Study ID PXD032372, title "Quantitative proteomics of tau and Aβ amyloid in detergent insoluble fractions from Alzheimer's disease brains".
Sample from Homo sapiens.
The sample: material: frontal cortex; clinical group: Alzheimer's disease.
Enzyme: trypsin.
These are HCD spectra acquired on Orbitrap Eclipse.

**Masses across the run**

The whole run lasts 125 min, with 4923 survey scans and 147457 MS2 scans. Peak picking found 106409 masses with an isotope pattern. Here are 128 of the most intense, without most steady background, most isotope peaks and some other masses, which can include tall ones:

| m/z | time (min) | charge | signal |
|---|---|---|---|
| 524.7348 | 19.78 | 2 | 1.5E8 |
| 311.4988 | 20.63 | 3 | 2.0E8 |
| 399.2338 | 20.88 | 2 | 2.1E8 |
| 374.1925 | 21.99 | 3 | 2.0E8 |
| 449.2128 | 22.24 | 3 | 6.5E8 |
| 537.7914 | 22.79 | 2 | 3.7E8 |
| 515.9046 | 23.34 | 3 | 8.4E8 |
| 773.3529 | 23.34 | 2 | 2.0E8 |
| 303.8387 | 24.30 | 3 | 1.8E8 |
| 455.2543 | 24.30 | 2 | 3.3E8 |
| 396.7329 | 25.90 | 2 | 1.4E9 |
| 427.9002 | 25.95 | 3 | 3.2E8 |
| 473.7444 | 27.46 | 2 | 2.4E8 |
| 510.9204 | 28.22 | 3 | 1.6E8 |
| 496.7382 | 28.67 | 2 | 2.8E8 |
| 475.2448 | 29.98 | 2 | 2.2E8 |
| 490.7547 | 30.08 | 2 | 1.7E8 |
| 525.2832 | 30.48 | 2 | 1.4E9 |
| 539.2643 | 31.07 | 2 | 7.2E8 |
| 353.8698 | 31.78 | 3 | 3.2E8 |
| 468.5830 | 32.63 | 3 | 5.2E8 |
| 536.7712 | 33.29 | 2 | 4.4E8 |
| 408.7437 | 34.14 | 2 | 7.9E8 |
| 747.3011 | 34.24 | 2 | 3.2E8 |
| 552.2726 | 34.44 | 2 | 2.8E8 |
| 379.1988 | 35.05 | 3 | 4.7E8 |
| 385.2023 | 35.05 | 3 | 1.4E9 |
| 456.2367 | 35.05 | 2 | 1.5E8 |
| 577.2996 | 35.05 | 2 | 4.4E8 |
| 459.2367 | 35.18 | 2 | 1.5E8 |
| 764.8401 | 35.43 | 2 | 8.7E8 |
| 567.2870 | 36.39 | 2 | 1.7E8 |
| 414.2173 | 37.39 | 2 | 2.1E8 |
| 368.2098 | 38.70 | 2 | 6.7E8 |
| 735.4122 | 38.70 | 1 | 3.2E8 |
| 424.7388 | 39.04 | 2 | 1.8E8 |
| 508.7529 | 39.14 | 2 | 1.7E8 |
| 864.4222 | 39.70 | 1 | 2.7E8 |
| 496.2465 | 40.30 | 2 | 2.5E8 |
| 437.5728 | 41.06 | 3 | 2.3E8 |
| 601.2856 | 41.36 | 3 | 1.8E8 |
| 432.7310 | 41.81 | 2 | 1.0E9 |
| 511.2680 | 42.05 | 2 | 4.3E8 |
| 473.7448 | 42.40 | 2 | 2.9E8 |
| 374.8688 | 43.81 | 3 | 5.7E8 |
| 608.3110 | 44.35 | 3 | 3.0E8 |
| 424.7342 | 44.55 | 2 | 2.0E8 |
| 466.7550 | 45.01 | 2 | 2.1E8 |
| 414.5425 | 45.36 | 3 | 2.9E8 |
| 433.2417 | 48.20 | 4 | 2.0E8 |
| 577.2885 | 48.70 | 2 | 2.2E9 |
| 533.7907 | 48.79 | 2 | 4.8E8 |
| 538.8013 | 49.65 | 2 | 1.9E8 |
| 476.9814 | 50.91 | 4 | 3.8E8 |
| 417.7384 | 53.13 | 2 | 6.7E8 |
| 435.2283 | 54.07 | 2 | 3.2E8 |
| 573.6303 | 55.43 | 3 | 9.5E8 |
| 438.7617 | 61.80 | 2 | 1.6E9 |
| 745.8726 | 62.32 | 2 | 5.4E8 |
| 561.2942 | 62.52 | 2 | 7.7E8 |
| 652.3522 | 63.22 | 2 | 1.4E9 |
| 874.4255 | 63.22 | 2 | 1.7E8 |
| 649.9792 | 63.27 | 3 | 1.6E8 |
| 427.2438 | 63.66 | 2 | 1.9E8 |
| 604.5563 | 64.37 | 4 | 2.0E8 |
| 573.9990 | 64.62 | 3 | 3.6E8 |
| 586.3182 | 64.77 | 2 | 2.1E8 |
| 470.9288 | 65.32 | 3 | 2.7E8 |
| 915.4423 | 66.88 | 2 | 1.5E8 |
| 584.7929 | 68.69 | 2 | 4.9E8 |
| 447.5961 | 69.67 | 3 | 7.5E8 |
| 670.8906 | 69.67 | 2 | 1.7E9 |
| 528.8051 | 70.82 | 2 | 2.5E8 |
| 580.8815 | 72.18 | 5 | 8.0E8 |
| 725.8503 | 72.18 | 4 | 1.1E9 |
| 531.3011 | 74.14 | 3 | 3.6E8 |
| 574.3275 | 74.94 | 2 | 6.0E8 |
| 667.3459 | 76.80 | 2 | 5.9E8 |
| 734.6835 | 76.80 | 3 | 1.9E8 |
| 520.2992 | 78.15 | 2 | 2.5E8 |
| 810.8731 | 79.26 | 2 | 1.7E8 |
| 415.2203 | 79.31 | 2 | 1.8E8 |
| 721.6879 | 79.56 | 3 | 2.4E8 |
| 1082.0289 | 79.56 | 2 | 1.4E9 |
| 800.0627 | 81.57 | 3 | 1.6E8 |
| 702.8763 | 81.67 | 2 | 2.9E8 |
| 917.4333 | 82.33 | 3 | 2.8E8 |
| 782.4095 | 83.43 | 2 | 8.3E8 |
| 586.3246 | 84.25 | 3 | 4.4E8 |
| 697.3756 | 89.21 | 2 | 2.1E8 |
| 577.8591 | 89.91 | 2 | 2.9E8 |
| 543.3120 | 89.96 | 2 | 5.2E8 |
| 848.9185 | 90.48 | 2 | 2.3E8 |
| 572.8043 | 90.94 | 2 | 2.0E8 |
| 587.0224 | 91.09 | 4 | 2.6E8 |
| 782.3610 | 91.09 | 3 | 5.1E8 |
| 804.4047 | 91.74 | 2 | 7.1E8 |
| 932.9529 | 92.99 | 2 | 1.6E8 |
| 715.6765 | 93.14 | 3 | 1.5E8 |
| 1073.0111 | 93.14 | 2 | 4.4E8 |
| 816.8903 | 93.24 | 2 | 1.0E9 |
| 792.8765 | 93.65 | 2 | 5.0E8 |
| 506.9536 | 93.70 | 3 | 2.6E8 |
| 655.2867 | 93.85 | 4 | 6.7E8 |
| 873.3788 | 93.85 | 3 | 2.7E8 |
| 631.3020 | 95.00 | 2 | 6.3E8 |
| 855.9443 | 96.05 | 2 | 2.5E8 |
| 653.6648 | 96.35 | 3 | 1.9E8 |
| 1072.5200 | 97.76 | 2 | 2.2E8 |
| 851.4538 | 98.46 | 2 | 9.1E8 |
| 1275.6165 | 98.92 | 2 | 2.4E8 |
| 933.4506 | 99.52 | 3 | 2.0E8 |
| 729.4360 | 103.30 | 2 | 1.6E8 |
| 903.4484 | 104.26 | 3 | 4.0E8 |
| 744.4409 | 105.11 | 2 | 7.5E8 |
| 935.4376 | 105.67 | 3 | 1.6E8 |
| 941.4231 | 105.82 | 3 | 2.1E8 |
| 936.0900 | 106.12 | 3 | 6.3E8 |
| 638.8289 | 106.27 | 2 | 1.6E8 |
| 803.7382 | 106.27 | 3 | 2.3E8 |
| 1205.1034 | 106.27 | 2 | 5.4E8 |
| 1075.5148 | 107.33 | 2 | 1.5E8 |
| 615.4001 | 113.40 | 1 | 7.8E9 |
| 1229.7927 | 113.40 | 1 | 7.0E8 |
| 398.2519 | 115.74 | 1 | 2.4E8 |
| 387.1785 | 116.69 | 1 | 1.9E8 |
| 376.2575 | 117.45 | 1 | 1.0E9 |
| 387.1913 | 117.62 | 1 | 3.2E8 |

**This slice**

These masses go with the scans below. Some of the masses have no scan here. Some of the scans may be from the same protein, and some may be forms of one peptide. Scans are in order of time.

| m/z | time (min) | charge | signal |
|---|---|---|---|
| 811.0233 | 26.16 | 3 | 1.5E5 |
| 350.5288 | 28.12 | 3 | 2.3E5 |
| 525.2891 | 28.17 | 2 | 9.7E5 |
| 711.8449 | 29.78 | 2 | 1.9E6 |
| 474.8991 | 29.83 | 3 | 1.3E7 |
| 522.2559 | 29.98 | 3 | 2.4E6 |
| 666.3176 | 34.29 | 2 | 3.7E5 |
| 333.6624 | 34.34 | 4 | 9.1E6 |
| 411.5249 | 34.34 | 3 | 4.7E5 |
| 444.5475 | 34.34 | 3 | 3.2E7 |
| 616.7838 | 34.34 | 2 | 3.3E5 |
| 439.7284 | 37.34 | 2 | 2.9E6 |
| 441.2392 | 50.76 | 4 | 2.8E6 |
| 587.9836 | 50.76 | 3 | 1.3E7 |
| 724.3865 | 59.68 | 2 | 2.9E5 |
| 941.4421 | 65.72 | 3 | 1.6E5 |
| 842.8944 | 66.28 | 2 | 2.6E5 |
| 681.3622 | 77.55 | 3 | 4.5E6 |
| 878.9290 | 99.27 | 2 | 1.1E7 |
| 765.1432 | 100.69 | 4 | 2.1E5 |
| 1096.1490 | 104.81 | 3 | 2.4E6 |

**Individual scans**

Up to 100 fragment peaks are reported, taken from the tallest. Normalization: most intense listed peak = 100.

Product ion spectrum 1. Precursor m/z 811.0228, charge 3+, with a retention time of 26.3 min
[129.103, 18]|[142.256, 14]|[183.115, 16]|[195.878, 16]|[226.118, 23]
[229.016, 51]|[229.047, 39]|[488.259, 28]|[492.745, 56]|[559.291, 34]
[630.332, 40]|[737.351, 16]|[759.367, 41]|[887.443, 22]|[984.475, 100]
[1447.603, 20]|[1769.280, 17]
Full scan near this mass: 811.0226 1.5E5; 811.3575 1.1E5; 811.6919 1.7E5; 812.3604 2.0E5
First choice: SGSDSESKPDQEAEPQEAAGAQGR (confidence 90%)
Source protein: Band 4.1-like protein 3 (EPB41L3, Q9Y2J2)
Matched peaks:
* 488.259 = y5
* 559.291 = y6
* 630.332 = y7
* 759.367 = y8
* 887.443 = y9
* 984.475 = y10
* 492.745 = y10^2
* 1447.603 = b14
* 226.118 = internal PQ

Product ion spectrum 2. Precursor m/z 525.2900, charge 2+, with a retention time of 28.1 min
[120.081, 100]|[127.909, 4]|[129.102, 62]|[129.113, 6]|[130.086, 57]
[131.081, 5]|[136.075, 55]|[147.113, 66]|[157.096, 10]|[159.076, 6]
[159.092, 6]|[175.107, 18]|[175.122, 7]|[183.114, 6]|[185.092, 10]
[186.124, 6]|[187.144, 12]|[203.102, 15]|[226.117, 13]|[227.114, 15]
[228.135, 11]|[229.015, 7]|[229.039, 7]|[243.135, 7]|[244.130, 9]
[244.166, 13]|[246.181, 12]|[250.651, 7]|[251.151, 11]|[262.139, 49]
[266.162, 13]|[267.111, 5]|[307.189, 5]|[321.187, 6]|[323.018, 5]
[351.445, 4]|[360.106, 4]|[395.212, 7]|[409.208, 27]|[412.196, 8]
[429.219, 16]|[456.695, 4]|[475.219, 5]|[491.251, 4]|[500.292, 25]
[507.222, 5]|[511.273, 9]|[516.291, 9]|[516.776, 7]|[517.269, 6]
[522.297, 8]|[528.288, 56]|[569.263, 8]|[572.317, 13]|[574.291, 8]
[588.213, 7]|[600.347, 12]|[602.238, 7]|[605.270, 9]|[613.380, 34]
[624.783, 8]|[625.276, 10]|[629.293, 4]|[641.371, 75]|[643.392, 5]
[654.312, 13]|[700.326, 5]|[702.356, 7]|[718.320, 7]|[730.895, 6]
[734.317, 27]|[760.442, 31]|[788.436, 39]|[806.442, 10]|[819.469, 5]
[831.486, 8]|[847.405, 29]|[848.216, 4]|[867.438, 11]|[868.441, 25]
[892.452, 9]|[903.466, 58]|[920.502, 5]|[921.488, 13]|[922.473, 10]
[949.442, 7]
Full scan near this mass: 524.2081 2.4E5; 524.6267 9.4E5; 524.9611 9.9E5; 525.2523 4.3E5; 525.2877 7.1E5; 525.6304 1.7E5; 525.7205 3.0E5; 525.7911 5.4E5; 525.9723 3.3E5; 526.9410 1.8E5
First choice: SRGQVLFDK (confidence 99%)
Source protein: Band 4.1-like protein 3 (EPB41L3, Q9Y2J2)
Matched peaks:
* 147.113 = y1
* 262.139 = y2
* 409.208 = y3
* 806.442 = y7
* 429.219 = b4
* 528.288 = b5
* 641.371 = b6
* 321.187 = b6^2
* 788.436 = b7
* 903.466 = b8
* 129.102 = y1-18
* 130.086 = y1-17
* 244.130 = y2-18
* 395.212 = y7-17^2
* 227.114 = b2-17
* 412.196 = b4-17
* 500.292 = a5
* 613.380 = a6
* 760.442 = a7
* 516.776 = precursor-17^2
* 228.135 = internal QV
* 120.081 = immonium F
* 129.113 = immonium R

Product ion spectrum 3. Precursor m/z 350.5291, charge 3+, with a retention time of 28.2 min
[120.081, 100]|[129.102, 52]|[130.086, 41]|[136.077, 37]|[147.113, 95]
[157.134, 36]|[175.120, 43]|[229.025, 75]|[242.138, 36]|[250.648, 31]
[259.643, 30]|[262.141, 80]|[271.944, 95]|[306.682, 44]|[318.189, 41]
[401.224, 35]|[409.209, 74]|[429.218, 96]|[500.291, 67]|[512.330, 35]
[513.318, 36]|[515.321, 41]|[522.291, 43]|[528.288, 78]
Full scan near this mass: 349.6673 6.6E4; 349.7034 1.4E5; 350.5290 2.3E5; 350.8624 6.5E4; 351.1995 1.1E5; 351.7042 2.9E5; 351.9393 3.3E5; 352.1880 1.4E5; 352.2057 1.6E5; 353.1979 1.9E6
The same neutral mass as scan 2, at another charge and at about the same time. Shared peaks include that scan's b4, b5, y1, y2 and y3.
First choice: SRGQVLFDK (confidence 99%)
Source protein: Band 4.1-like protein 3 (EPB41L3, Q9Y2J2)
Matched peaks:
* 147.113 = y1
* 262.141 = y2
* 409.209 = y3
* 522.291 = y4
* 429.218 = b4
* 528.288 = b5
* 129.102 = y1-18
* 130.086 = y1-17
* 401.224 = a4
* 500.291 = a5
* 120.081 = immonium F

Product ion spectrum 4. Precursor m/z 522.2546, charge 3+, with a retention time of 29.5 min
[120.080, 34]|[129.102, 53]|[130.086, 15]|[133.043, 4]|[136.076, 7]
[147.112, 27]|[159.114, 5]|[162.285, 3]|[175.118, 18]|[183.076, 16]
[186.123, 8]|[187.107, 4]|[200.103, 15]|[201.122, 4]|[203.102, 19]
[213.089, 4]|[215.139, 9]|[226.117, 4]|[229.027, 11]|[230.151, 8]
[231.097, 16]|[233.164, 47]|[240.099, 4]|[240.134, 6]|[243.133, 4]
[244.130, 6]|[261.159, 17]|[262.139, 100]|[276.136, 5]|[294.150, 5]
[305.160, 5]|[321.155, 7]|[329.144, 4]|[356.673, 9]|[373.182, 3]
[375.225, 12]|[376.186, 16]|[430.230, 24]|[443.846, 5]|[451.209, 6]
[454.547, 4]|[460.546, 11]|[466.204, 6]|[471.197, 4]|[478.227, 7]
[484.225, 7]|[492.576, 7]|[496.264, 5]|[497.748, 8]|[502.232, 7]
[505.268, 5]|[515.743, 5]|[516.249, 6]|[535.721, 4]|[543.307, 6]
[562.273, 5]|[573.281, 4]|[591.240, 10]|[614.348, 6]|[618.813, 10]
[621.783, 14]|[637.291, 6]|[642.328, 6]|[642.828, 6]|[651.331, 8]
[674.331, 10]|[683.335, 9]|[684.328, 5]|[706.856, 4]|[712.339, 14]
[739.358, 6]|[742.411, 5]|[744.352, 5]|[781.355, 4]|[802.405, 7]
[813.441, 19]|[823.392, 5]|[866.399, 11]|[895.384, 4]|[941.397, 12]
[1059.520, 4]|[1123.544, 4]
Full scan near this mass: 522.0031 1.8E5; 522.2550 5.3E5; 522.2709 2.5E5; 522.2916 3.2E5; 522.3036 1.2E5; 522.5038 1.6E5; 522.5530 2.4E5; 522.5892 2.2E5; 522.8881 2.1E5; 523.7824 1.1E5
First choice: AQELEKTQDDLM[Oxidation]K (confidence 99%)
Source protein: Band 4.1-like protein 3 (EPB41L3, Q9Y2J2)
Matched peaks:
* 147.112 = y1
* 294.150 = y2
* 637.291 = y5
* 866.399 = y7
* 497.748 = y8^2
* 1123.544 = y9
* 562.273 = y9^2
* 618.813 = y10^2
* 683.335 = y11^2
* 200.103 = b2
* 329.144 = b3
* 129.102 = y1-18
* 130.086 = y1-17
* 230.151 = y2-64
* 276.136 = y2-18
* 651.331 = y11-64^2
* 674.331 = y11-18^2
* 183.076 = b2-17
* 516.249 = precursor-18^3

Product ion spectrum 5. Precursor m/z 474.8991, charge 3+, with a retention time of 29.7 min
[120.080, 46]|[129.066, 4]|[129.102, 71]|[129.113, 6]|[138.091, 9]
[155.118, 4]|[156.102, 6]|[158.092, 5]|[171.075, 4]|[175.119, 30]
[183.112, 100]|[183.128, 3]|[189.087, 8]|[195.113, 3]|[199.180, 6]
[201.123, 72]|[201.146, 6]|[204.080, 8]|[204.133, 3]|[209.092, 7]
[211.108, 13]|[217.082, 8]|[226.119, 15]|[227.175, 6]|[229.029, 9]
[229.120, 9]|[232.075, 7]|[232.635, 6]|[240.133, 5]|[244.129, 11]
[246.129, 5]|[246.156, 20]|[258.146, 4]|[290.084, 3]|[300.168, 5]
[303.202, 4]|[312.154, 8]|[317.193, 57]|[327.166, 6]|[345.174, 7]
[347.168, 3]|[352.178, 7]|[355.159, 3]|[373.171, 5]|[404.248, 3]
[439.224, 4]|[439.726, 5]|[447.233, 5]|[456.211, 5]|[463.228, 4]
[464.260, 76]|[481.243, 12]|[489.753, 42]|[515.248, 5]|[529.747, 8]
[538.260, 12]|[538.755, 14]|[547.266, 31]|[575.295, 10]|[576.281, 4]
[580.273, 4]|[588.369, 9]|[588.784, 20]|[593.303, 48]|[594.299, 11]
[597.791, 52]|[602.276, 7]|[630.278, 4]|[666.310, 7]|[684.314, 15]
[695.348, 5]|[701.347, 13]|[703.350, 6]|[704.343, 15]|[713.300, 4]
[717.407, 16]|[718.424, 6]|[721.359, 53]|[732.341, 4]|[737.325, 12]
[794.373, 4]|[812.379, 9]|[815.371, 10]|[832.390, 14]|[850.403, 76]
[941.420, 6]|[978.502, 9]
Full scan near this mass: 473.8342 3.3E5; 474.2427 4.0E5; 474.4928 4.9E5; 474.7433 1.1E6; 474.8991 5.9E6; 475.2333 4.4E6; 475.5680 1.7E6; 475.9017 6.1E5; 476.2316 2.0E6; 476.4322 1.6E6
First choice: EVTDKEQEFAAR (confidence 99%)
Source protein: Band 4.1-like protein 3 (EPB41L3, Q9Y2J2)
Matched peaks:
* 175.119 = y1
* 246.156 = y2
* 317.193 = y3
* 464.260 = y4
* 232.635 = y4^2
* 593.303 = y5
* 721.359 = y6
* 850.403 = y7
* 978.502 = y8
* 489.753 = y8^2
* 547.266 = y9^2
* 597.791 = y10^2
* 229.120 = b2
* 158.092 = y1-17
* 300.168 = y3-17
* 447.233 = y4-17
* 575.295 = y5-18
* 576.281 = y5-17
* 703.350 = y6-18
* 352.178 = y6-18^2
* 832.390 = y7-18
* 481.243 = y8-17^2
* 538.260 = y9-18^2
* 538.755 = y9-17^2
* 588.784 = y10-18^2
* 211.108 = b2-18
* 312.154 = b3-18
* 684.314 = b6-18
* 812.379 = b7-18
* 941.420 = b8-18
* 201.123 = a2
* 189.087 = internal TD-28
* 217.082 = internal TD
* 240.133 = internal KE-18
* 244.129 = internal DK
* 258.146 = internal KE
* 327.166 = internal TDK-18
* 345.174 = internal TDK
* 355.159 = internal DKE-18
* 373.171 = internal DKE
* 515.248 = internal KEQE
* 120.080 = immonium F
* 129.113 = immonium R

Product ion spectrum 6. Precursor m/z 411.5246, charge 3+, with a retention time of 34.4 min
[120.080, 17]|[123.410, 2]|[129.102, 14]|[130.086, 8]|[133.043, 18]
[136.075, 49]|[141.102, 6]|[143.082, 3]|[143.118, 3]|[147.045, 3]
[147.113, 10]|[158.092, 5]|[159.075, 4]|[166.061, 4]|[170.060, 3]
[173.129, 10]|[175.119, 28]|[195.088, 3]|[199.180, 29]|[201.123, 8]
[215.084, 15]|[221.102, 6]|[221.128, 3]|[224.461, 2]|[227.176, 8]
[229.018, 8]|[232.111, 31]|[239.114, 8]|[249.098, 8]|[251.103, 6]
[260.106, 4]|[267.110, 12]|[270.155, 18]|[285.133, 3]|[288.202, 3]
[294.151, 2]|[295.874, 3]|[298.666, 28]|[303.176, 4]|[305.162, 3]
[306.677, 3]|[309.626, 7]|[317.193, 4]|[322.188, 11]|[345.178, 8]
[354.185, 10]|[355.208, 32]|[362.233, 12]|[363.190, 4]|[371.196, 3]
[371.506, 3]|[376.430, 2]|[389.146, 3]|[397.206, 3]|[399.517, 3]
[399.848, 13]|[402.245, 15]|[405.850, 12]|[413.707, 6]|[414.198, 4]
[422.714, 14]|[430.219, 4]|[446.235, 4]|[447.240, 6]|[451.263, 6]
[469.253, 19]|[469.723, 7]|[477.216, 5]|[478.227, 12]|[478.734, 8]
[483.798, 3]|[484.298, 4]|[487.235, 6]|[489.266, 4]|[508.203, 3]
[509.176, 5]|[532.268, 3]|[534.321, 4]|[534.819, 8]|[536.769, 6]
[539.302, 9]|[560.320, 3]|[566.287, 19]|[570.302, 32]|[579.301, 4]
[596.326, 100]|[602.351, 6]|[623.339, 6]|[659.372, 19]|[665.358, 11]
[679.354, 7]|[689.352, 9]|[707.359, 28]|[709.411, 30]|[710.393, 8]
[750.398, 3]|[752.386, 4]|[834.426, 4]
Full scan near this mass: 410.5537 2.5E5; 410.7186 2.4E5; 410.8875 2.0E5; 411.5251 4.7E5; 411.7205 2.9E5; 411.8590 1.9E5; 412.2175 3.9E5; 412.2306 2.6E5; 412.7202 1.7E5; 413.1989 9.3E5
First choice: C[Carbamidomethyl]VEHHTFFR (confidence 99%)
Source protein: Band 4.1-like protein 3 (EPB41L3, Q9Y2J2) (or a close relative)
Matched peaks:
* 175.119 = y1
* 322.188 = y2
* 469.253 = y3
* 570.302 = y4
* 707.359 = y5
* 354.185 = y5^2
* 422.714 = y6^2
* 487.235 = y7^2
* 536.769 = y8^2
* 260.106 = b2
* 389.146 = b3
* 158.092 = y1-17
* 305.162 = y2-17
* 689.352 = y5-18
* 345.178 = y5-18^2
* 413.707 = y6-18^2
* 414.198 = y6-17^2
* 478.227 = y7-18^2
* 133.043 = a1
* 232.111 = a2
* 405.850 = precursor-17^3
* 120.080 = immonium F

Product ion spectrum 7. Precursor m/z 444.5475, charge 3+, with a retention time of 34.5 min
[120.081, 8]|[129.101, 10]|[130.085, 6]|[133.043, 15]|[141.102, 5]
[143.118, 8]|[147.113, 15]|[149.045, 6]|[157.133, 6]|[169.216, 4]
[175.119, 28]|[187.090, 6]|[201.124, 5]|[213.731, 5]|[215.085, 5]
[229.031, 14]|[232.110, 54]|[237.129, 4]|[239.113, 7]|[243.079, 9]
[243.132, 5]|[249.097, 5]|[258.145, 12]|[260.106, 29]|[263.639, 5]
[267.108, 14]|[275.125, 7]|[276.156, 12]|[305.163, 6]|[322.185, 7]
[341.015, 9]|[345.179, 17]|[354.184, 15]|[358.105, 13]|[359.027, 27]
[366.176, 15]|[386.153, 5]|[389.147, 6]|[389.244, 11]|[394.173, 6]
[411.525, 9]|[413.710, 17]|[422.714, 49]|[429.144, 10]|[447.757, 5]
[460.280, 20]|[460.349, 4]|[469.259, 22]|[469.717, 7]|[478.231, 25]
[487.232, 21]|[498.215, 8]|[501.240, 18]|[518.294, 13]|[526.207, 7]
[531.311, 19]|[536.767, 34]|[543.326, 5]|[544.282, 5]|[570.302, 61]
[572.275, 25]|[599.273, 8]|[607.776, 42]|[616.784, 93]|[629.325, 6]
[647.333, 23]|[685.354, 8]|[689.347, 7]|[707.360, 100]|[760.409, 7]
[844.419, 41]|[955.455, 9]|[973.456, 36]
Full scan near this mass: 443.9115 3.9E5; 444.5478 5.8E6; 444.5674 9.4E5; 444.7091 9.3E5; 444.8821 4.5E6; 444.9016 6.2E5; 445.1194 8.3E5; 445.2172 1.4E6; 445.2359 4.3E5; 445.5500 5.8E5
Against scan 6, the neutral mass is about 99.07 Da heavier. The two peak together, so the shorter may have broken off the longer in the ion source. Shared peaks include scan 6's y2, y3, y4, y5, y5^2, y6^2, y7^2 and y8^2.
First choice: VC[Carbamidomethyl]VEHHTFFR (confidence 99%)
Source protein: Band 4.1-like protein 3 (EPB41L3, Q9Y2J2) (or a close relative)
Matched peaks:
* 175.119 = y1
* 322.185 = y2
* 469.259 = y3
* 570.302 = y4
* 707.360 = y5
* 354.184 = y5^2
* 844.419 = y6
* 422.714 = y6^2
* 973.456 = y7
* 487.232 = y7^2
* 536.767 = y8^2
* 616.784 = y9^2
* 411.525 = y9^3
* 260.106 = b2
* 305.163 = y2-17
* 689.347 = y5-18
* 345.179 = y5-18^2
* 413.710 = y6-18^2
* 955.455 = y7-18
* 478.231 = y7-18^2
* 607.776 = y9-18^2
* 232.110 = a2
* 239.113 = internal HT
* 249.097 = internal EH-18
* 267.108 = internal EH
* 275.125 = internal HH
* 366.176 = internal VEH
* 389.147 = internal C[Carbamidomethyl]VE
* 526.207 = internal C[Carbamidomethyl]VEH
* 120.081 = immonium F
* 133.043 = immonium C(cam)
Probable co-eluting peptide: SRQEALEETLR [z=3] - b4 501.240, y4 518.294, b5 572.275, y5 647.333

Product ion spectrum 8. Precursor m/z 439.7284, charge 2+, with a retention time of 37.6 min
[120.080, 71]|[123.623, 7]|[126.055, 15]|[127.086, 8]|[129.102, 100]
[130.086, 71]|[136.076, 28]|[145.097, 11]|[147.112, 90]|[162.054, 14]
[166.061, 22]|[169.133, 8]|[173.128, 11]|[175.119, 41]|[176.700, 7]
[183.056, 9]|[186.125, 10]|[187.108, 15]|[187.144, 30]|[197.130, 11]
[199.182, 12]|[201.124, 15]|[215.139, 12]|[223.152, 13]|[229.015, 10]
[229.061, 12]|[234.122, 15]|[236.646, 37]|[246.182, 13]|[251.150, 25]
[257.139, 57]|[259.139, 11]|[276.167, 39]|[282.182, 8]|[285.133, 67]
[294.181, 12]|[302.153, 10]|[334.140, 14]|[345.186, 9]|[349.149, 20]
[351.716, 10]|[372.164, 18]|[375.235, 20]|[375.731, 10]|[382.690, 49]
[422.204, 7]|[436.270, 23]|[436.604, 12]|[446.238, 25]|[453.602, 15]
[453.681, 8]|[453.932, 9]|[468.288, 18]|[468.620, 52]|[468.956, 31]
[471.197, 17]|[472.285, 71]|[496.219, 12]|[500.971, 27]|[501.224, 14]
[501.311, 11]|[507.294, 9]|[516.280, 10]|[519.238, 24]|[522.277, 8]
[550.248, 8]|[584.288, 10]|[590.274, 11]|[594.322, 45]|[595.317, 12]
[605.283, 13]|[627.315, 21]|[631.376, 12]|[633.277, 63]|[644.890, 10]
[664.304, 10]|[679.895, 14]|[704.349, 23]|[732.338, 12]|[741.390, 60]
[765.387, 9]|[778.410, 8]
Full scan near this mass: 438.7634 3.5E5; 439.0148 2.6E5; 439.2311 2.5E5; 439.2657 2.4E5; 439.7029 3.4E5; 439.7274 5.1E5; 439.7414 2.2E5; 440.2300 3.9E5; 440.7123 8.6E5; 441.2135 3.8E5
First choice: HFSFNVK (confidence 99%)
Source protein: Band 4.1-like protein 3 (EPB41L3, Q9Y2J2)
Matched peaks:
* 147.112 = y1
* 246.182 = y2
* 507.294 = y4
* 594.322 = y5
* 741.390 = y6
* 285.133 = b2
* 372.164 = b3
* 519.238 = b4
* 633.277 = b5
* 732.338 = b6
* 129.102 = y1-18
* 130.086 = y1-17
* 501.224 = b4-18
* 257.139 = a2
* 605.283 = a5
* 704.349 = a6
* 349.149 = internal SFN
* 496.219 = internal FSFN
* 120.080 = immonium F

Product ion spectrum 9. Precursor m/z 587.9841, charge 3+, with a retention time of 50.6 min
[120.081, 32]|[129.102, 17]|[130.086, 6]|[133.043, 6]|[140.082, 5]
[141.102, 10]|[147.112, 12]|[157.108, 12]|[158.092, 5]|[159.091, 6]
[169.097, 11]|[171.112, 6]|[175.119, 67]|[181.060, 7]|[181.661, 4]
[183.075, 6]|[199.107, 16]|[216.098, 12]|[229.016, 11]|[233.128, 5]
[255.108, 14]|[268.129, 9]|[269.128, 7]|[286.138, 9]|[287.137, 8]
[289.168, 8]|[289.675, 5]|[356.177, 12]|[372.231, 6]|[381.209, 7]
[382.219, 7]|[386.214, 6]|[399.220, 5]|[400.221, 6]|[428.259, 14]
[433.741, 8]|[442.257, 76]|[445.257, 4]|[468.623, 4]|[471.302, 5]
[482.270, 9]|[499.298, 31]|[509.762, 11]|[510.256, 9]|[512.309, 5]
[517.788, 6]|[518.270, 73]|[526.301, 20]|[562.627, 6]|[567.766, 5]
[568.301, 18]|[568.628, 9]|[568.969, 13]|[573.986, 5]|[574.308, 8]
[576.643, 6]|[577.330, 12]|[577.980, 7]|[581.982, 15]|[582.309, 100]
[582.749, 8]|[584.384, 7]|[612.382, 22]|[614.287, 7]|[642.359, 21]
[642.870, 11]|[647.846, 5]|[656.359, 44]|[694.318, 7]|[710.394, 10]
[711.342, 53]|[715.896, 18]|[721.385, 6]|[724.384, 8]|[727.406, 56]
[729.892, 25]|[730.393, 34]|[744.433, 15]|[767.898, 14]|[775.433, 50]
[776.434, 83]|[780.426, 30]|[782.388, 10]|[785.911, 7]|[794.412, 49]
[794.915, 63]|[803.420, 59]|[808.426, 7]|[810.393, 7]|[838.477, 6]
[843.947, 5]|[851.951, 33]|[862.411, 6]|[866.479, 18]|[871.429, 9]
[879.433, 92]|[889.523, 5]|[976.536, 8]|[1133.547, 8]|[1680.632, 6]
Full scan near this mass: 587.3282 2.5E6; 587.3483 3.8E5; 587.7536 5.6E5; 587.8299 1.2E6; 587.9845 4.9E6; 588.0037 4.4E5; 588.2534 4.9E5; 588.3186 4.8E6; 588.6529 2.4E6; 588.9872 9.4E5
First choice: RASALIDRPAPYFER (confidence 99%)
Source protein: Band 4.1-like protein 3 (EPB41L3, Q9Y2J2)
Matched peaks:
* 175.119 = y1
* 614.287 = y4
* 711.342 = y5
* 356.177 = y5^2
* 782.388 = y6
* 879.433 = y7
* 518.270 = y8^2
* 724.384 = y12^2
* 767.898 = y13^2
* 803.420 = y14^2
* 158.092 = b3^2
* 386.214 = b4
* 499.298 = b5
* 612.382 = b6
* 727.406 = b7
* 442.257 = b8^2
* 526.301 = b10^2
* 656.359 = b12^2
* 729.892 = b13^2
* 794.412 = b14^2
* 157.108 = y1-18
* 287.137 = y2-17
* 694.318 = y5-17
* 862.411 = y7-17
* 509.762 = y8-17^2
* 1133.547 = y9-17
* 794.915 = y14-17^2
* 482.270 = b5-17
* 866.479 = b8-17
* 433.741 = b8-17^2
* 517.788 = b10-17^2
* 647.846 = b12-17^2
* 721.385 = b13-17^2
* 785.911 = b14-17^2
* 471.302 = a5
* 584.384 = a6
* 581.982 = precursor-18^3
* 582.309 = precursor-17^3
* 141.102 = internal PA-28
* 169.097 = internal PA
* 120.081 = immonium F
* 730.393 = b13^2 isotope

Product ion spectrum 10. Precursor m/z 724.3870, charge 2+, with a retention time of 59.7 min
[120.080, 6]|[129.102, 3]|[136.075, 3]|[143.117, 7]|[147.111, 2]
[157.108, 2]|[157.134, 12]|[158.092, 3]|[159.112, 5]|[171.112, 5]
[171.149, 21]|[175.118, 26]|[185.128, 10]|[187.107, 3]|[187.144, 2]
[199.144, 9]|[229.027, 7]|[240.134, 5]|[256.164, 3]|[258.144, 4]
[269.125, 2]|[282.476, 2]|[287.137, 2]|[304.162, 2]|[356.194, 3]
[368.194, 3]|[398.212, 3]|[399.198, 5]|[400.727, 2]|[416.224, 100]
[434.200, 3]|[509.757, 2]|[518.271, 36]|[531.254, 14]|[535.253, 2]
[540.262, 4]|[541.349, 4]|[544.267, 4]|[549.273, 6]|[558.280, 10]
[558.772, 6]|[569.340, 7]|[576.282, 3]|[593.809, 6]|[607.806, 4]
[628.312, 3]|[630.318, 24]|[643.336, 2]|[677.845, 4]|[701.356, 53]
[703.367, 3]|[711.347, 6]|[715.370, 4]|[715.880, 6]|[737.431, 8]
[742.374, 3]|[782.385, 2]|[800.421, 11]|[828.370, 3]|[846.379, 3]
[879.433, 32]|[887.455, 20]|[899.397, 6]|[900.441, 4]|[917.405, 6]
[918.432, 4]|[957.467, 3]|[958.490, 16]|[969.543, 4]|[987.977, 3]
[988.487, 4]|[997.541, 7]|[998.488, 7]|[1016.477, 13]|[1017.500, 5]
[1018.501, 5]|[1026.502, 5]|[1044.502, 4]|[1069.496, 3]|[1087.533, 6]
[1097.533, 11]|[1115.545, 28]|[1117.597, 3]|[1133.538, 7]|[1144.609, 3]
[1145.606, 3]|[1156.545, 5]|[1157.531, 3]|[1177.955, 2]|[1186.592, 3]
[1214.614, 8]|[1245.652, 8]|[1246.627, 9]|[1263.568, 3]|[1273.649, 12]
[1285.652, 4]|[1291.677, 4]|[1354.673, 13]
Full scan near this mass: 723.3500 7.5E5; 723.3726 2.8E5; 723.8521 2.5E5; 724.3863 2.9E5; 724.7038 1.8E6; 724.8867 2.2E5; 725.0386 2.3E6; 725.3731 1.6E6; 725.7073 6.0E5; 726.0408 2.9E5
Against scan 9, this peptide measures about 314.17 Da lighter. The peaks in common include scan 9's y1, y5, y6, y7 and y8^2. Moved by the same mass: scan 9's b5 to 185.128 (b2 here).
First choice: ALIDRPAPYFER (confidence 99%)
Source protein: Band 4.1-like protein 3 (EPB41L3, Q9Y2J2)
Matched peaks:
* 175.118 = y1
* 304.162 = y2
* 711.347 = y5
* 782.385 = y6
* 879.433 = y7
* 518.271 = y8^2
* 185.128 = b2
* 569.340 = b5
* 737.431 = b7
* 997.541 = b9
* 1144.609 = b10
* 1273.649 = b11
* 157.108 = y1-18
* 158.092 = y1-17
* 287.137 = y2-17
* 434.200 = y3-17
* 1018.501 = y8-17
* 509.757 = y8-17^2
* 1133.538 = y9-17
* 1245.652 = y10-18
* 1246.627 = y10-17
* 157.134 = a2
* 969.543 = a9
* 715.370 = precursor-18^2
* 715.880 = precursor-17^2
* 576.282 = internal PAPYF
* 120.080 = immonium F
* 136.075 = immonium Y
* 1145.606 = b10 isotope

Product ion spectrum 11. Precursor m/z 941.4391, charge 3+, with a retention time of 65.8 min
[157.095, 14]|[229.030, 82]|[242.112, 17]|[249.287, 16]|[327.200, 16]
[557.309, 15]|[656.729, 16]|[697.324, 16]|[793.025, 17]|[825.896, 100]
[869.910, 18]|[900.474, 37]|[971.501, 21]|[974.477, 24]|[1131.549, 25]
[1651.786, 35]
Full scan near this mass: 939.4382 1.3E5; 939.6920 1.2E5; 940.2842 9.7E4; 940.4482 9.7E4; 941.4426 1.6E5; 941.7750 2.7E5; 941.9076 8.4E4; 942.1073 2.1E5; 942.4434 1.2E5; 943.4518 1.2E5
First choice: SPGLGTDSC[Carbamidomethyl]PLSPPSTHC[Carbamidomethyl]APTSPTELR (confidence 60%)
Source protein: Band 4.1-like protein 3 (EPB41L3, Q9Y2J2), if the peptide is right
Matched peaks:
* 900.474 = y8
* 1131.549 = y10
* 825.896 = y15^2
* 974.477 = y18^2
* 242.112 = b3
* 157.095 = a2

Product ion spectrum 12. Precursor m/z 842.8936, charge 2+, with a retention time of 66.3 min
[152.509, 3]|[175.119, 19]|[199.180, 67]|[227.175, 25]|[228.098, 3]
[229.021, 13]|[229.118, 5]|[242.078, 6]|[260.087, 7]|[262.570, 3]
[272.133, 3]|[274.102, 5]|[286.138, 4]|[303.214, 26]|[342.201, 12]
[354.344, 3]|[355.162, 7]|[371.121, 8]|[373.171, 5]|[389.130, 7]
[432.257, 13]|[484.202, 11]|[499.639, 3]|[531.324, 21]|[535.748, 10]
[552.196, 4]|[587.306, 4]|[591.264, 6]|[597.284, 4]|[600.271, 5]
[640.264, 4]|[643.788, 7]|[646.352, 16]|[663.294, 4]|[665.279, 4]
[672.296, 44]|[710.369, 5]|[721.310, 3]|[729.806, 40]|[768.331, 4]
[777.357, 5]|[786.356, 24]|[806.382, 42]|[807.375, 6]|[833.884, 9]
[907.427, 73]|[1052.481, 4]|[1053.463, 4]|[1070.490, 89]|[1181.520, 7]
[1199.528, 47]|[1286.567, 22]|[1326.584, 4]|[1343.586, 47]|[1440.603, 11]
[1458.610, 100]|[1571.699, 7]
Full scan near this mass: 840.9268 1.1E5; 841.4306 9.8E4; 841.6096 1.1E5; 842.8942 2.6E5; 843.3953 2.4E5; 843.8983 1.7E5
First choice: LLDGSEYTC[Carbamidomethyl]DVEKR (confidence 99%)
Source protein: Band 4.1-like protein 3 (EPB41L3, Q9Y2J2)
Matched peaks:
* 175.119 = y1
* 303.214 = y2
* 432.257 = y3
* 531.324 = y4
* 646.352 = y5
* 806.382 = y6
* 907.427 = y7
* 1070.490 = y8
* 535.748 = y8^2
* 1199.528 = y9
* 600.271 = y9^2
* 1286.567 = y10
* 643.788 = y10^2
* 1343.586 = y11
* 672.296 = y11^2
* 1458.610 = y12
* 729.806 = y12^2
* 1571.699 = y13
* 786.356 = y13^2
* 227.175 = b2
* 342.201 = b3
* 1052.481 = y8-18
* 1053.463 = y8-17
* 1181.520 = y9-18
* 591.264 = y9-18^2
* 663.294 = y11-18^2
* 1440.603 = y12-18
* 597.284 = b6-18
* 199.180 = a2
* 833.884 = precursor-18^2
* 229.118 = internal LD
* 242.078 = internal DGS-18
* 260.087 = internal DGS
* 274.102 = internal GSE
* 286.138 = internal LDG
* 373.171 = internal LDGS
* 389.130 = internal DGSE

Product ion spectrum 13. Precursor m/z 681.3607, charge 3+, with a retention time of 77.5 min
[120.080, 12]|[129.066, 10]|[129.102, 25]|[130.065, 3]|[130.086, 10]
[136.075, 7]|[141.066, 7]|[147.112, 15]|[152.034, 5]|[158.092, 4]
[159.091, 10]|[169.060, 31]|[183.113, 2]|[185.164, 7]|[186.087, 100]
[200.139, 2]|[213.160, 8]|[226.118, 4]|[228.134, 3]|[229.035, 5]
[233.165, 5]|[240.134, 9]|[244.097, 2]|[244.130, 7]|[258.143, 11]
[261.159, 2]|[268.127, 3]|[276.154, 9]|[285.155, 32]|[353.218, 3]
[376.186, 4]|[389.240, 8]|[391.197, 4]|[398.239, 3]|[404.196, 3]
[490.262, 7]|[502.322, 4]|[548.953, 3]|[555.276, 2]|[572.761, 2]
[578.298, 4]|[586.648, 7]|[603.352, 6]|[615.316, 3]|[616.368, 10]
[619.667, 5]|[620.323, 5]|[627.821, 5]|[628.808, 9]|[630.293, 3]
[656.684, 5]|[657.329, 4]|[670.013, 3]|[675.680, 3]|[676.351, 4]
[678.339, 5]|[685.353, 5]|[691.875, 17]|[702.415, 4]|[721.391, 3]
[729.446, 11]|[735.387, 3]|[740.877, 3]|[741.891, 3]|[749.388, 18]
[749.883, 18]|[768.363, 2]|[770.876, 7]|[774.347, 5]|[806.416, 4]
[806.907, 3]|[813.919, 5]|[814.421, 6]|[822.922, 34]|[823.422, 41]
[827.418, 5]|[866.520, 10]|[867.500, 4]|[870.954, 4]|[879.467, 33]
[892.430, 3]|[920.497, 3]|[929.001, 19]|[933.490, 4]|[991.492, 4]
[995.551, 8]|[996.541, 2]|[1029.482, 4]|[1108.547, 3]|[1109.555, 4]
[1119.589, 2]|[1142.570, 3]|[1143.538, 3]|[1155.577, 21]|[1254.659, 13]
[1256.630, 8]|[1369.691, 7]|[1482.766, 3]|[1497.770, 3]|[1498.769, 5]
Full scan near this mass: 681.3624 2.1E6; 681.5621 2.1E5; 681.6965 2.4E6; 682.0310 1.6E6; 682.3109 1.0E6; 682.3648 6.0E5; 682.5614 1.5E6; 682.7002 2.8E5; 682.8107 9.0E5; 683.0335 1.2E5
First choice: GQVLFDKVC[Carbamidomethyl]EHLNLLEK (confidence 99%)
Source protein: Band 4.1-like protein 3 (EPB41L3, Q9Y2J2) (or a close relative)
Matched peaks:
* 147.112 = y1
* 276.154 = y2
* 389.240 = y3
* 502.322 = y4
* 616.368 = y5
* 729.446 = y6
* 866.520 = y7
* 995.551 = y8
* 1155.577 = y9
* 578.298 = y9^2
* 1254.659 = y10
* 627.821 = y10^2
* 691.875 = y11^2
* 1497.770 = y12
* 749.388 = y12^2
* 822.922 = y13^2
* 879.467 = y14^2
* 586.648 = y14^3
* 929.001 = y15^2
* 619.667 = y15^3
* 186.087 = b2
* 285.155 = b3
* 398.239 = b4
* 770.876 = b13^2
* 827.418 = b14^2
* 129.102 = y1-18
* 130.086 = y1-17
* 258.143 = y2-18
* 740.877 = y12-17^2
* 813.919 = y13-18^2
* 814.421 = y13-17^2
* 870.954 = y14-17^2
* 920.497 = y15-17^2
* 169.060 = b2-17
* 268.127 = b3-17
* 158.092 = a2
* 675.680 = precursor-17^3
* 185.164 = internal VL-28
* 200.139 = internal QV-28
* 213.160 = internal VL
* 228.134 = internal QV
* 233.165 = internal LF-28
* 244.130 = internal DK
* 261.159 = internal LF
* 376.186 = internal LFD
* 391.197 = internal FDK
* 490.262 = internal FDKV
* 120.080 = immonium F
* 749.883 = y12^2 isotope
* 823.422 = y13^2 isotope
* 1498.769 = y12 isotope

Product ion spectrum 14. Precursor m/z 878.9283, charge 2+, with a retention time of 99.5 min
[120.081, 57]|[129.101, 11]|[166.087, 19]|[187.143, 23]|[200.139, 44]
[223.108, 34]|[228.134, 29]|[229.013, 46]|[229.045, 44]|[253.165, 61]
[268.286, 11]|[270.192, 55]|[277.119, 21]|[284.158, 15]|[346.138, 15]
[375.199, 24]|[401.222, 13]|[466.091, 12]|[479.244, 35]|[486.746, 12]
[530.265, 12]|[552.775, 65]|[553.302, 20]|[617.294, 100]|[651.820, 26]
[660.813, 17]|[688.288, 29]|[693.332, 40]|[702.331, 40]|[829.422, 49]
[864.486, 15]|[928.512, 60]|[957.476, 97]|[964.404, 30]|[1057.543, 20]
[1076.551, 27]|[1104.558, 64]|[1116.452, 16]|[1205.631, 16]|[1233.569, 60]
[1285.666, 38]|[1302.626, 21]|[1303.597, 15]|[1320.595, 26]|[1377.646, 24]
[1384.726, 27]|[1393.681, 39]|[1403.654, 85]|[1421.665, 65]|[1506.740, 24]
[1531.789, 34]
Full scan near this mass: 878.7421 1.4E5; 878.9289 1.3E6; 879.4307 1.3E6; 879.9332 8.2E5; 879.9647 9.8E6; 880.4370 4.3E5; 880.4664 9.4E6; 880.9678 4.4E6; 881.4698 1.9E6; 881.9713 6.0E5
First choice: IRPGEFEQFESTIGF (confidence 99%)
Source protein: Band 4.1-like protein 3 (EPB41L3, Q9Y2J2)
Matched peaks:
* 166.087 = y1
* 223.108 = y2
* 270.192 = b2
* 553.302 = b5
* 829.422 = b7
* 957.476 = b8
* 479.244 = b8^2
* 1104.558 = b9
* 552.775 = b9^2
* 1233.569 = b10
* 617.294 = b10^2
* 660.813 = b11^2
* 1421.665 = b12
* 253.165 = b2-17
* 1302.626 = b11-18
* 1303.597 = b11-17
* 651.820 = b11-18^2
* 1403.654 = b12-18
* 702.331 = b12-18^2
* 1076.551 = a9
* 277.119 = internal EF
* 688.288 = internal PGEFEQ
* 120.081 = immonium F

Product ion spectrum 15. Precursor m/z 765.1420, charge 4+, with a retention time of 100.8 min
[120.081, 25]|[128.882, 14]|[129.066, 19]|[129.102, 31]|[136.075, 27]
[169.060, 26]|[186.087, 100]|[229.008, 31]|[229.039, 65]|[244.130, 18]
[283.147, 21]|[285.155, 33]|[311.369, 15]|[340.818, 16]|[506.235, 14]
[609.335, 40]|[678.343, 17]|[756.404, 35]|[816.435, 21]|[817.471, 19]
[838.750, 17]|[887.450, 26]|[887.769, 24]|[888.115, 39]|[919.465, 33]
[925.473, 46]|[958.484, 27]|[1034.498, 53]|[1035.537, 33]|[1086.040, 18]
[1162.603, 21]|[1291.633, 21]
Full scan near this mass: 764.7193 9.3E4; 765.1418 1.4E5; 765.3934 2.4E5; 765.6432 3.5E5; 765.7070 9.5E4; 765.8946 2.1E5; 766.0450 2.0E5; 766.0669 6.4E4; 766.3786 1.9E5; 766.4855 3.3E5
Compared with scan 13, the neutral mass is about 1015.48 Da heavier. The peaks in common include that scan's b2 and b3. Moved by the same mass, divided by the ion's charge: that scan's y1 to 1162.603 (y9 here), y2 to 1291.633 (y10 here), y9^2 to 1086.040 (y17^2 here).
First choice: GQVLFDKVC[Carbamidomethyl]EHLNLLEKDYFGLTYR (confidence 90%)
Source protein: Band 4.1-like protein 3 (EPB41L3, Q9Y2J2)
Matched peaks:
* 609.335 = y5
* 756.404 = y6
* 919.465 = y7
* 1034.498 = y8
* 1162.603 = y9
* 1291.633 = y10
* 816.435 = y13^2
* 1086.040 = y17^2
* 887.450 = y21^3
* 186.087 = b2
* 285.155 = b3
* 169.060 = b2-17
* 244.130 = internal DK
* 120.081 = immonium F
* 136.075 = immonium Y

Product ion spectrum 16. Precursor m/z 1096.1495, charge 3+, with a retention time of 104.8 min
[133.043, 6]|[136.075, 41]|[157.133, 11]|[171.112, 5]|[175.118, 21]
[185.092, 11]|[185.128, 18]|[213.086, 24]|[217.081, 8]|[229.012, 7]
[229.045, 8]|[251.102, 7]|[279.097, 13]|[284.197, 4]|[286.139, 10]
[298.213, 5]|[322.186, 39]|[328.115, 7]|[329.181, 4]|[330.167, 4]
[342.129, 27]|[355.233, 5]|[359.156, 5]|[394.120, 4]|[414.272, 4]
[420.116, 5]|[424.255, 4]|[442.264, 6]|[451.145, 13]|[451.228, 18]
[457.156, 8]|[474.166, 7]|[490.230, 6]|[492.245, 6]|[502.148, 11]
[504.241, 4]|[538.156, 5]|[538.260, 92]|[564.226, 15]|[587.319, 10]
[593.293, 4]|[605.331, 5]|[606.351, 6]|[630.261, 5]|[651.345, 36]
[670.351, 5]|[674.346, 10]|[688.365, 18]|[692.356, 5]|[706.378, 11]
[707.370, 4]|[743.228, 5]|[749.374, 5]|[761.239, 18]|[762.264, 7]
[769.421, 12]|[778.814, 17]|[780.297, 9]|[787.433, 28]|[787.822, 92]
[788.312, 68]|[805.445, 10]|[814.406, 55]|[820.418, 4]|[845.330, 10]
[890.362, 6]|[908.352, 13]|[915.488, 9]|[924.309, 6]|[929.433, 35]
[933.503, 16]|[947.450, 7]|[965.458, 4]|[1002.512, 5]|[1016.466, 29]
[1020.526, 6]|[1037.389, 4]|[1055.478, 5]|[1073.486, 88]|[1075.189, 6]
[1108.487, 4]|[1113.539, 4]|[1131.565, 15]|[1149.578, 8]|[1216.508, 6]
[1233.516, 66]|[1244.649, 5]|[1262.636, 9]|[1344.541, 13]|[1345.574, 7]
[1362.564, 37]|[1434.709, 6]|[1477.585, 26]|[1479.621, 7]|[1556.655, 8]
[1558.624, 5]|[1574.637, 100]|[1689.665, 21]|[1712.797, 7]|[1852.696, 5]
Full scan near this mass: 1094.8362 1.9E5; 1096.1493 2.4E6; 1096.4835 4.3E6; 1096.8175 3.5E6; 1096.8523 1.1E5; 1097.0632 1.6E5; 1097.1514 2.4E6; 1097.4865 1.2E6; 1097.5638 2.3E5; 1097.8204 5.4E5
First choice: ALLGSYTVQSELGDYDPDEC[Carbamidomethyl]GSDYISEFR (confidence 99%)
Source protein: Band 4.1-like protein 3 (EPB41L3, Q9Y2J2)
Matched peaks:
* 175.118 = y1
* 322.186 = y2
* 451.228 = y3
* 538.260 = y4
* 651.345 = y5
* 814.406 = y6
* 929.433 = y7
* 1016.466 = y8
* 1073.486 = y9
* 1233.516 = y10
* 1362.564 = y11
* 1477.585 = y12
* 1574.637 = y13
* 787.822 = y13^2
* 1689.665 = y14
* 845.330 = y14^2
* 185.128 = b2
* 298.213 = b3
* 355.233 = b4
* 442.264 = b5
* 605.331 = b6
* 706.378 = b7
* 805.445 = b8
* 933.503 = b9
* 1020.526 = b10
* 1149.578 = b11
* 1434.709 = b14
* 1712.797 = b16
* 1055.478 = y9-18
* 1344.541 = y11-18
* 778.814 = y13-18^2
* 424.255 = b5-18
* 587.319 = b6-18
* 688.365 = b7-18
* 787.433 = b8-18
* 915.488 = b9-18
* 1131.565 = b11-18
* 1244.649 = b12-18
* 157.133 = a2
* 414.272 = a5
* 171.112 = internal LG
* 185.092 = internal DP-28
* 213.086 = internal DP
* 217.081 = internal SE
* 251.102 = internal SY
* 279.097 = internal DY
* 284.197 = internal LLG
* 286.139 = internal LGD
* 328.115 = internal DPD
* 329.181 = internal TVQ
* 330.167 = internal SEL
* 342.129 = internal PDE
* 394.120 = internal DYD
* 420.116 = internal C[Carbamidomethyl]GSD
* 451.145 = internal GDYD
* 457.156 = internal DPDE
* 492.245 = internal YTVQ
* 133.043 = immonium C(cam)
* 136.075 = immonium Y

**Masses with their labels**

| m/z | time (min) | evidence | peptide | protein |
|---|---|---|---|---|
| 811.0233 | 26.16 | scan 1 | SGSDSESKPDQEAEPQEAAGAQGR | EPB41L3 |
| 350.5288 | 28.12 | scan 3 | SRGQVLFDK | EPB41L3 |
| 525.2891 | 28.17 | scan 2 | SRGQVLFDK | EPB41L3 |
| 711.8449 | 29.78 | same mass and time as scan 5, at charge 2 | EVTDKEQEFAAR | EPB41L3 |
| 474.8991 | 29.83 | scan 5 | EVTDKEQEFAAR | EPB41L3 |
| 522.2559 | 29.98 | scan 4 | AQELEKTQDDLM[Oxidation]K | EPB41L3 |
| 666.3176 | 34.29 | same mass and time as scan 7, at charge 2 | VC[Carbamidomethyl]VEHHTFFR | EPB41L3 (or a close relative) |
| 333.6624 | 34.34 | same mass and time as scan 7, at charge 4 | VC[Carbamidomethyl]VEHHTFFR | EPB41L3 (or a close relative) |
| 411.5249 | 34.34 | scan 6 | C[Carbamidomethyl]VEHHTFFR | EPB41L3 (or a close relative) |
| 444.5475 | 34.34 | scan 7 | VC[Carbamidomethyl]VEHHTFFR | EPB41L3 (or a close relative) |
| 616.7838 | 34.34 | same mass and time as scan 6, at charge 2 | C[Carbamidomethyl]VEHHTFFR | EPB41L3 (or a close relative) |
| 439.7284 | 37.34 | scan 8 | HFSFNVK | EPB41L3 |
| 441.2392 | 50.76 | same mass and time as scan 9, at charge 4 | RASALIDRPAPYFER | EPB41L3 |
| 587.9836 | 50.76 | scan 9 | RASALIDRPAPYFER | EPB41L3 |
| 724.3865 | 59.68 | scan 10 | ALIDRPAPYFER | EPB41L3 |
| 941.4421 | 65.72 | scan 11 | SPGLGTDSC[Carbamidomethyl]PLSPPSTHC[Carbamidomethyl]APTSPTELR (uncertain) | EPB41L3, if the peptide is right |
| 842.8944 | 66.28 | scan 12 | LLDGSEYTC[Carbamidomethyl]DVEKR | EPB41L3 |
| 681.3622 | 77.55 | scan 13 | GQVLFDKVC[Carbamidomethyl]EHLNLLEK | EPB41L3 (or a close relative) |
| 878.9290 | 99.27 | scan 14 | IRPGEFEQFESTIGF | EPB41L3 |
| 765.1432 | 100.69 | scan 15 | GQVLFDKVC[Carbamidomethyl]EHLNLLEKDYFGLTYR | EPB41L3 |
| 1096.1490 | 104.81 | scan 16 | ALLGSYTVQSELGDYDPDEC[Carbamidomethyl]GSDYISEFR | EPB41L3 |

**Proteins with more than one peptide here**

- Scans 1, 2, 3, 4, 5, 6, 7, 8, 9, 10, 12, 13, 14, 15 and 16: 14 peptides of Band 4.1-like protein 3 (EPB41L3, Q9Y2J2). These scans cover residues 5-28, 61-72, 116-156, 181-187, 226-254, 351-365, 379-388, 418-432 and 718-730 of its 1087 residues. 3 of the peptides could also come from a close relative. Scan 11 may belong here too.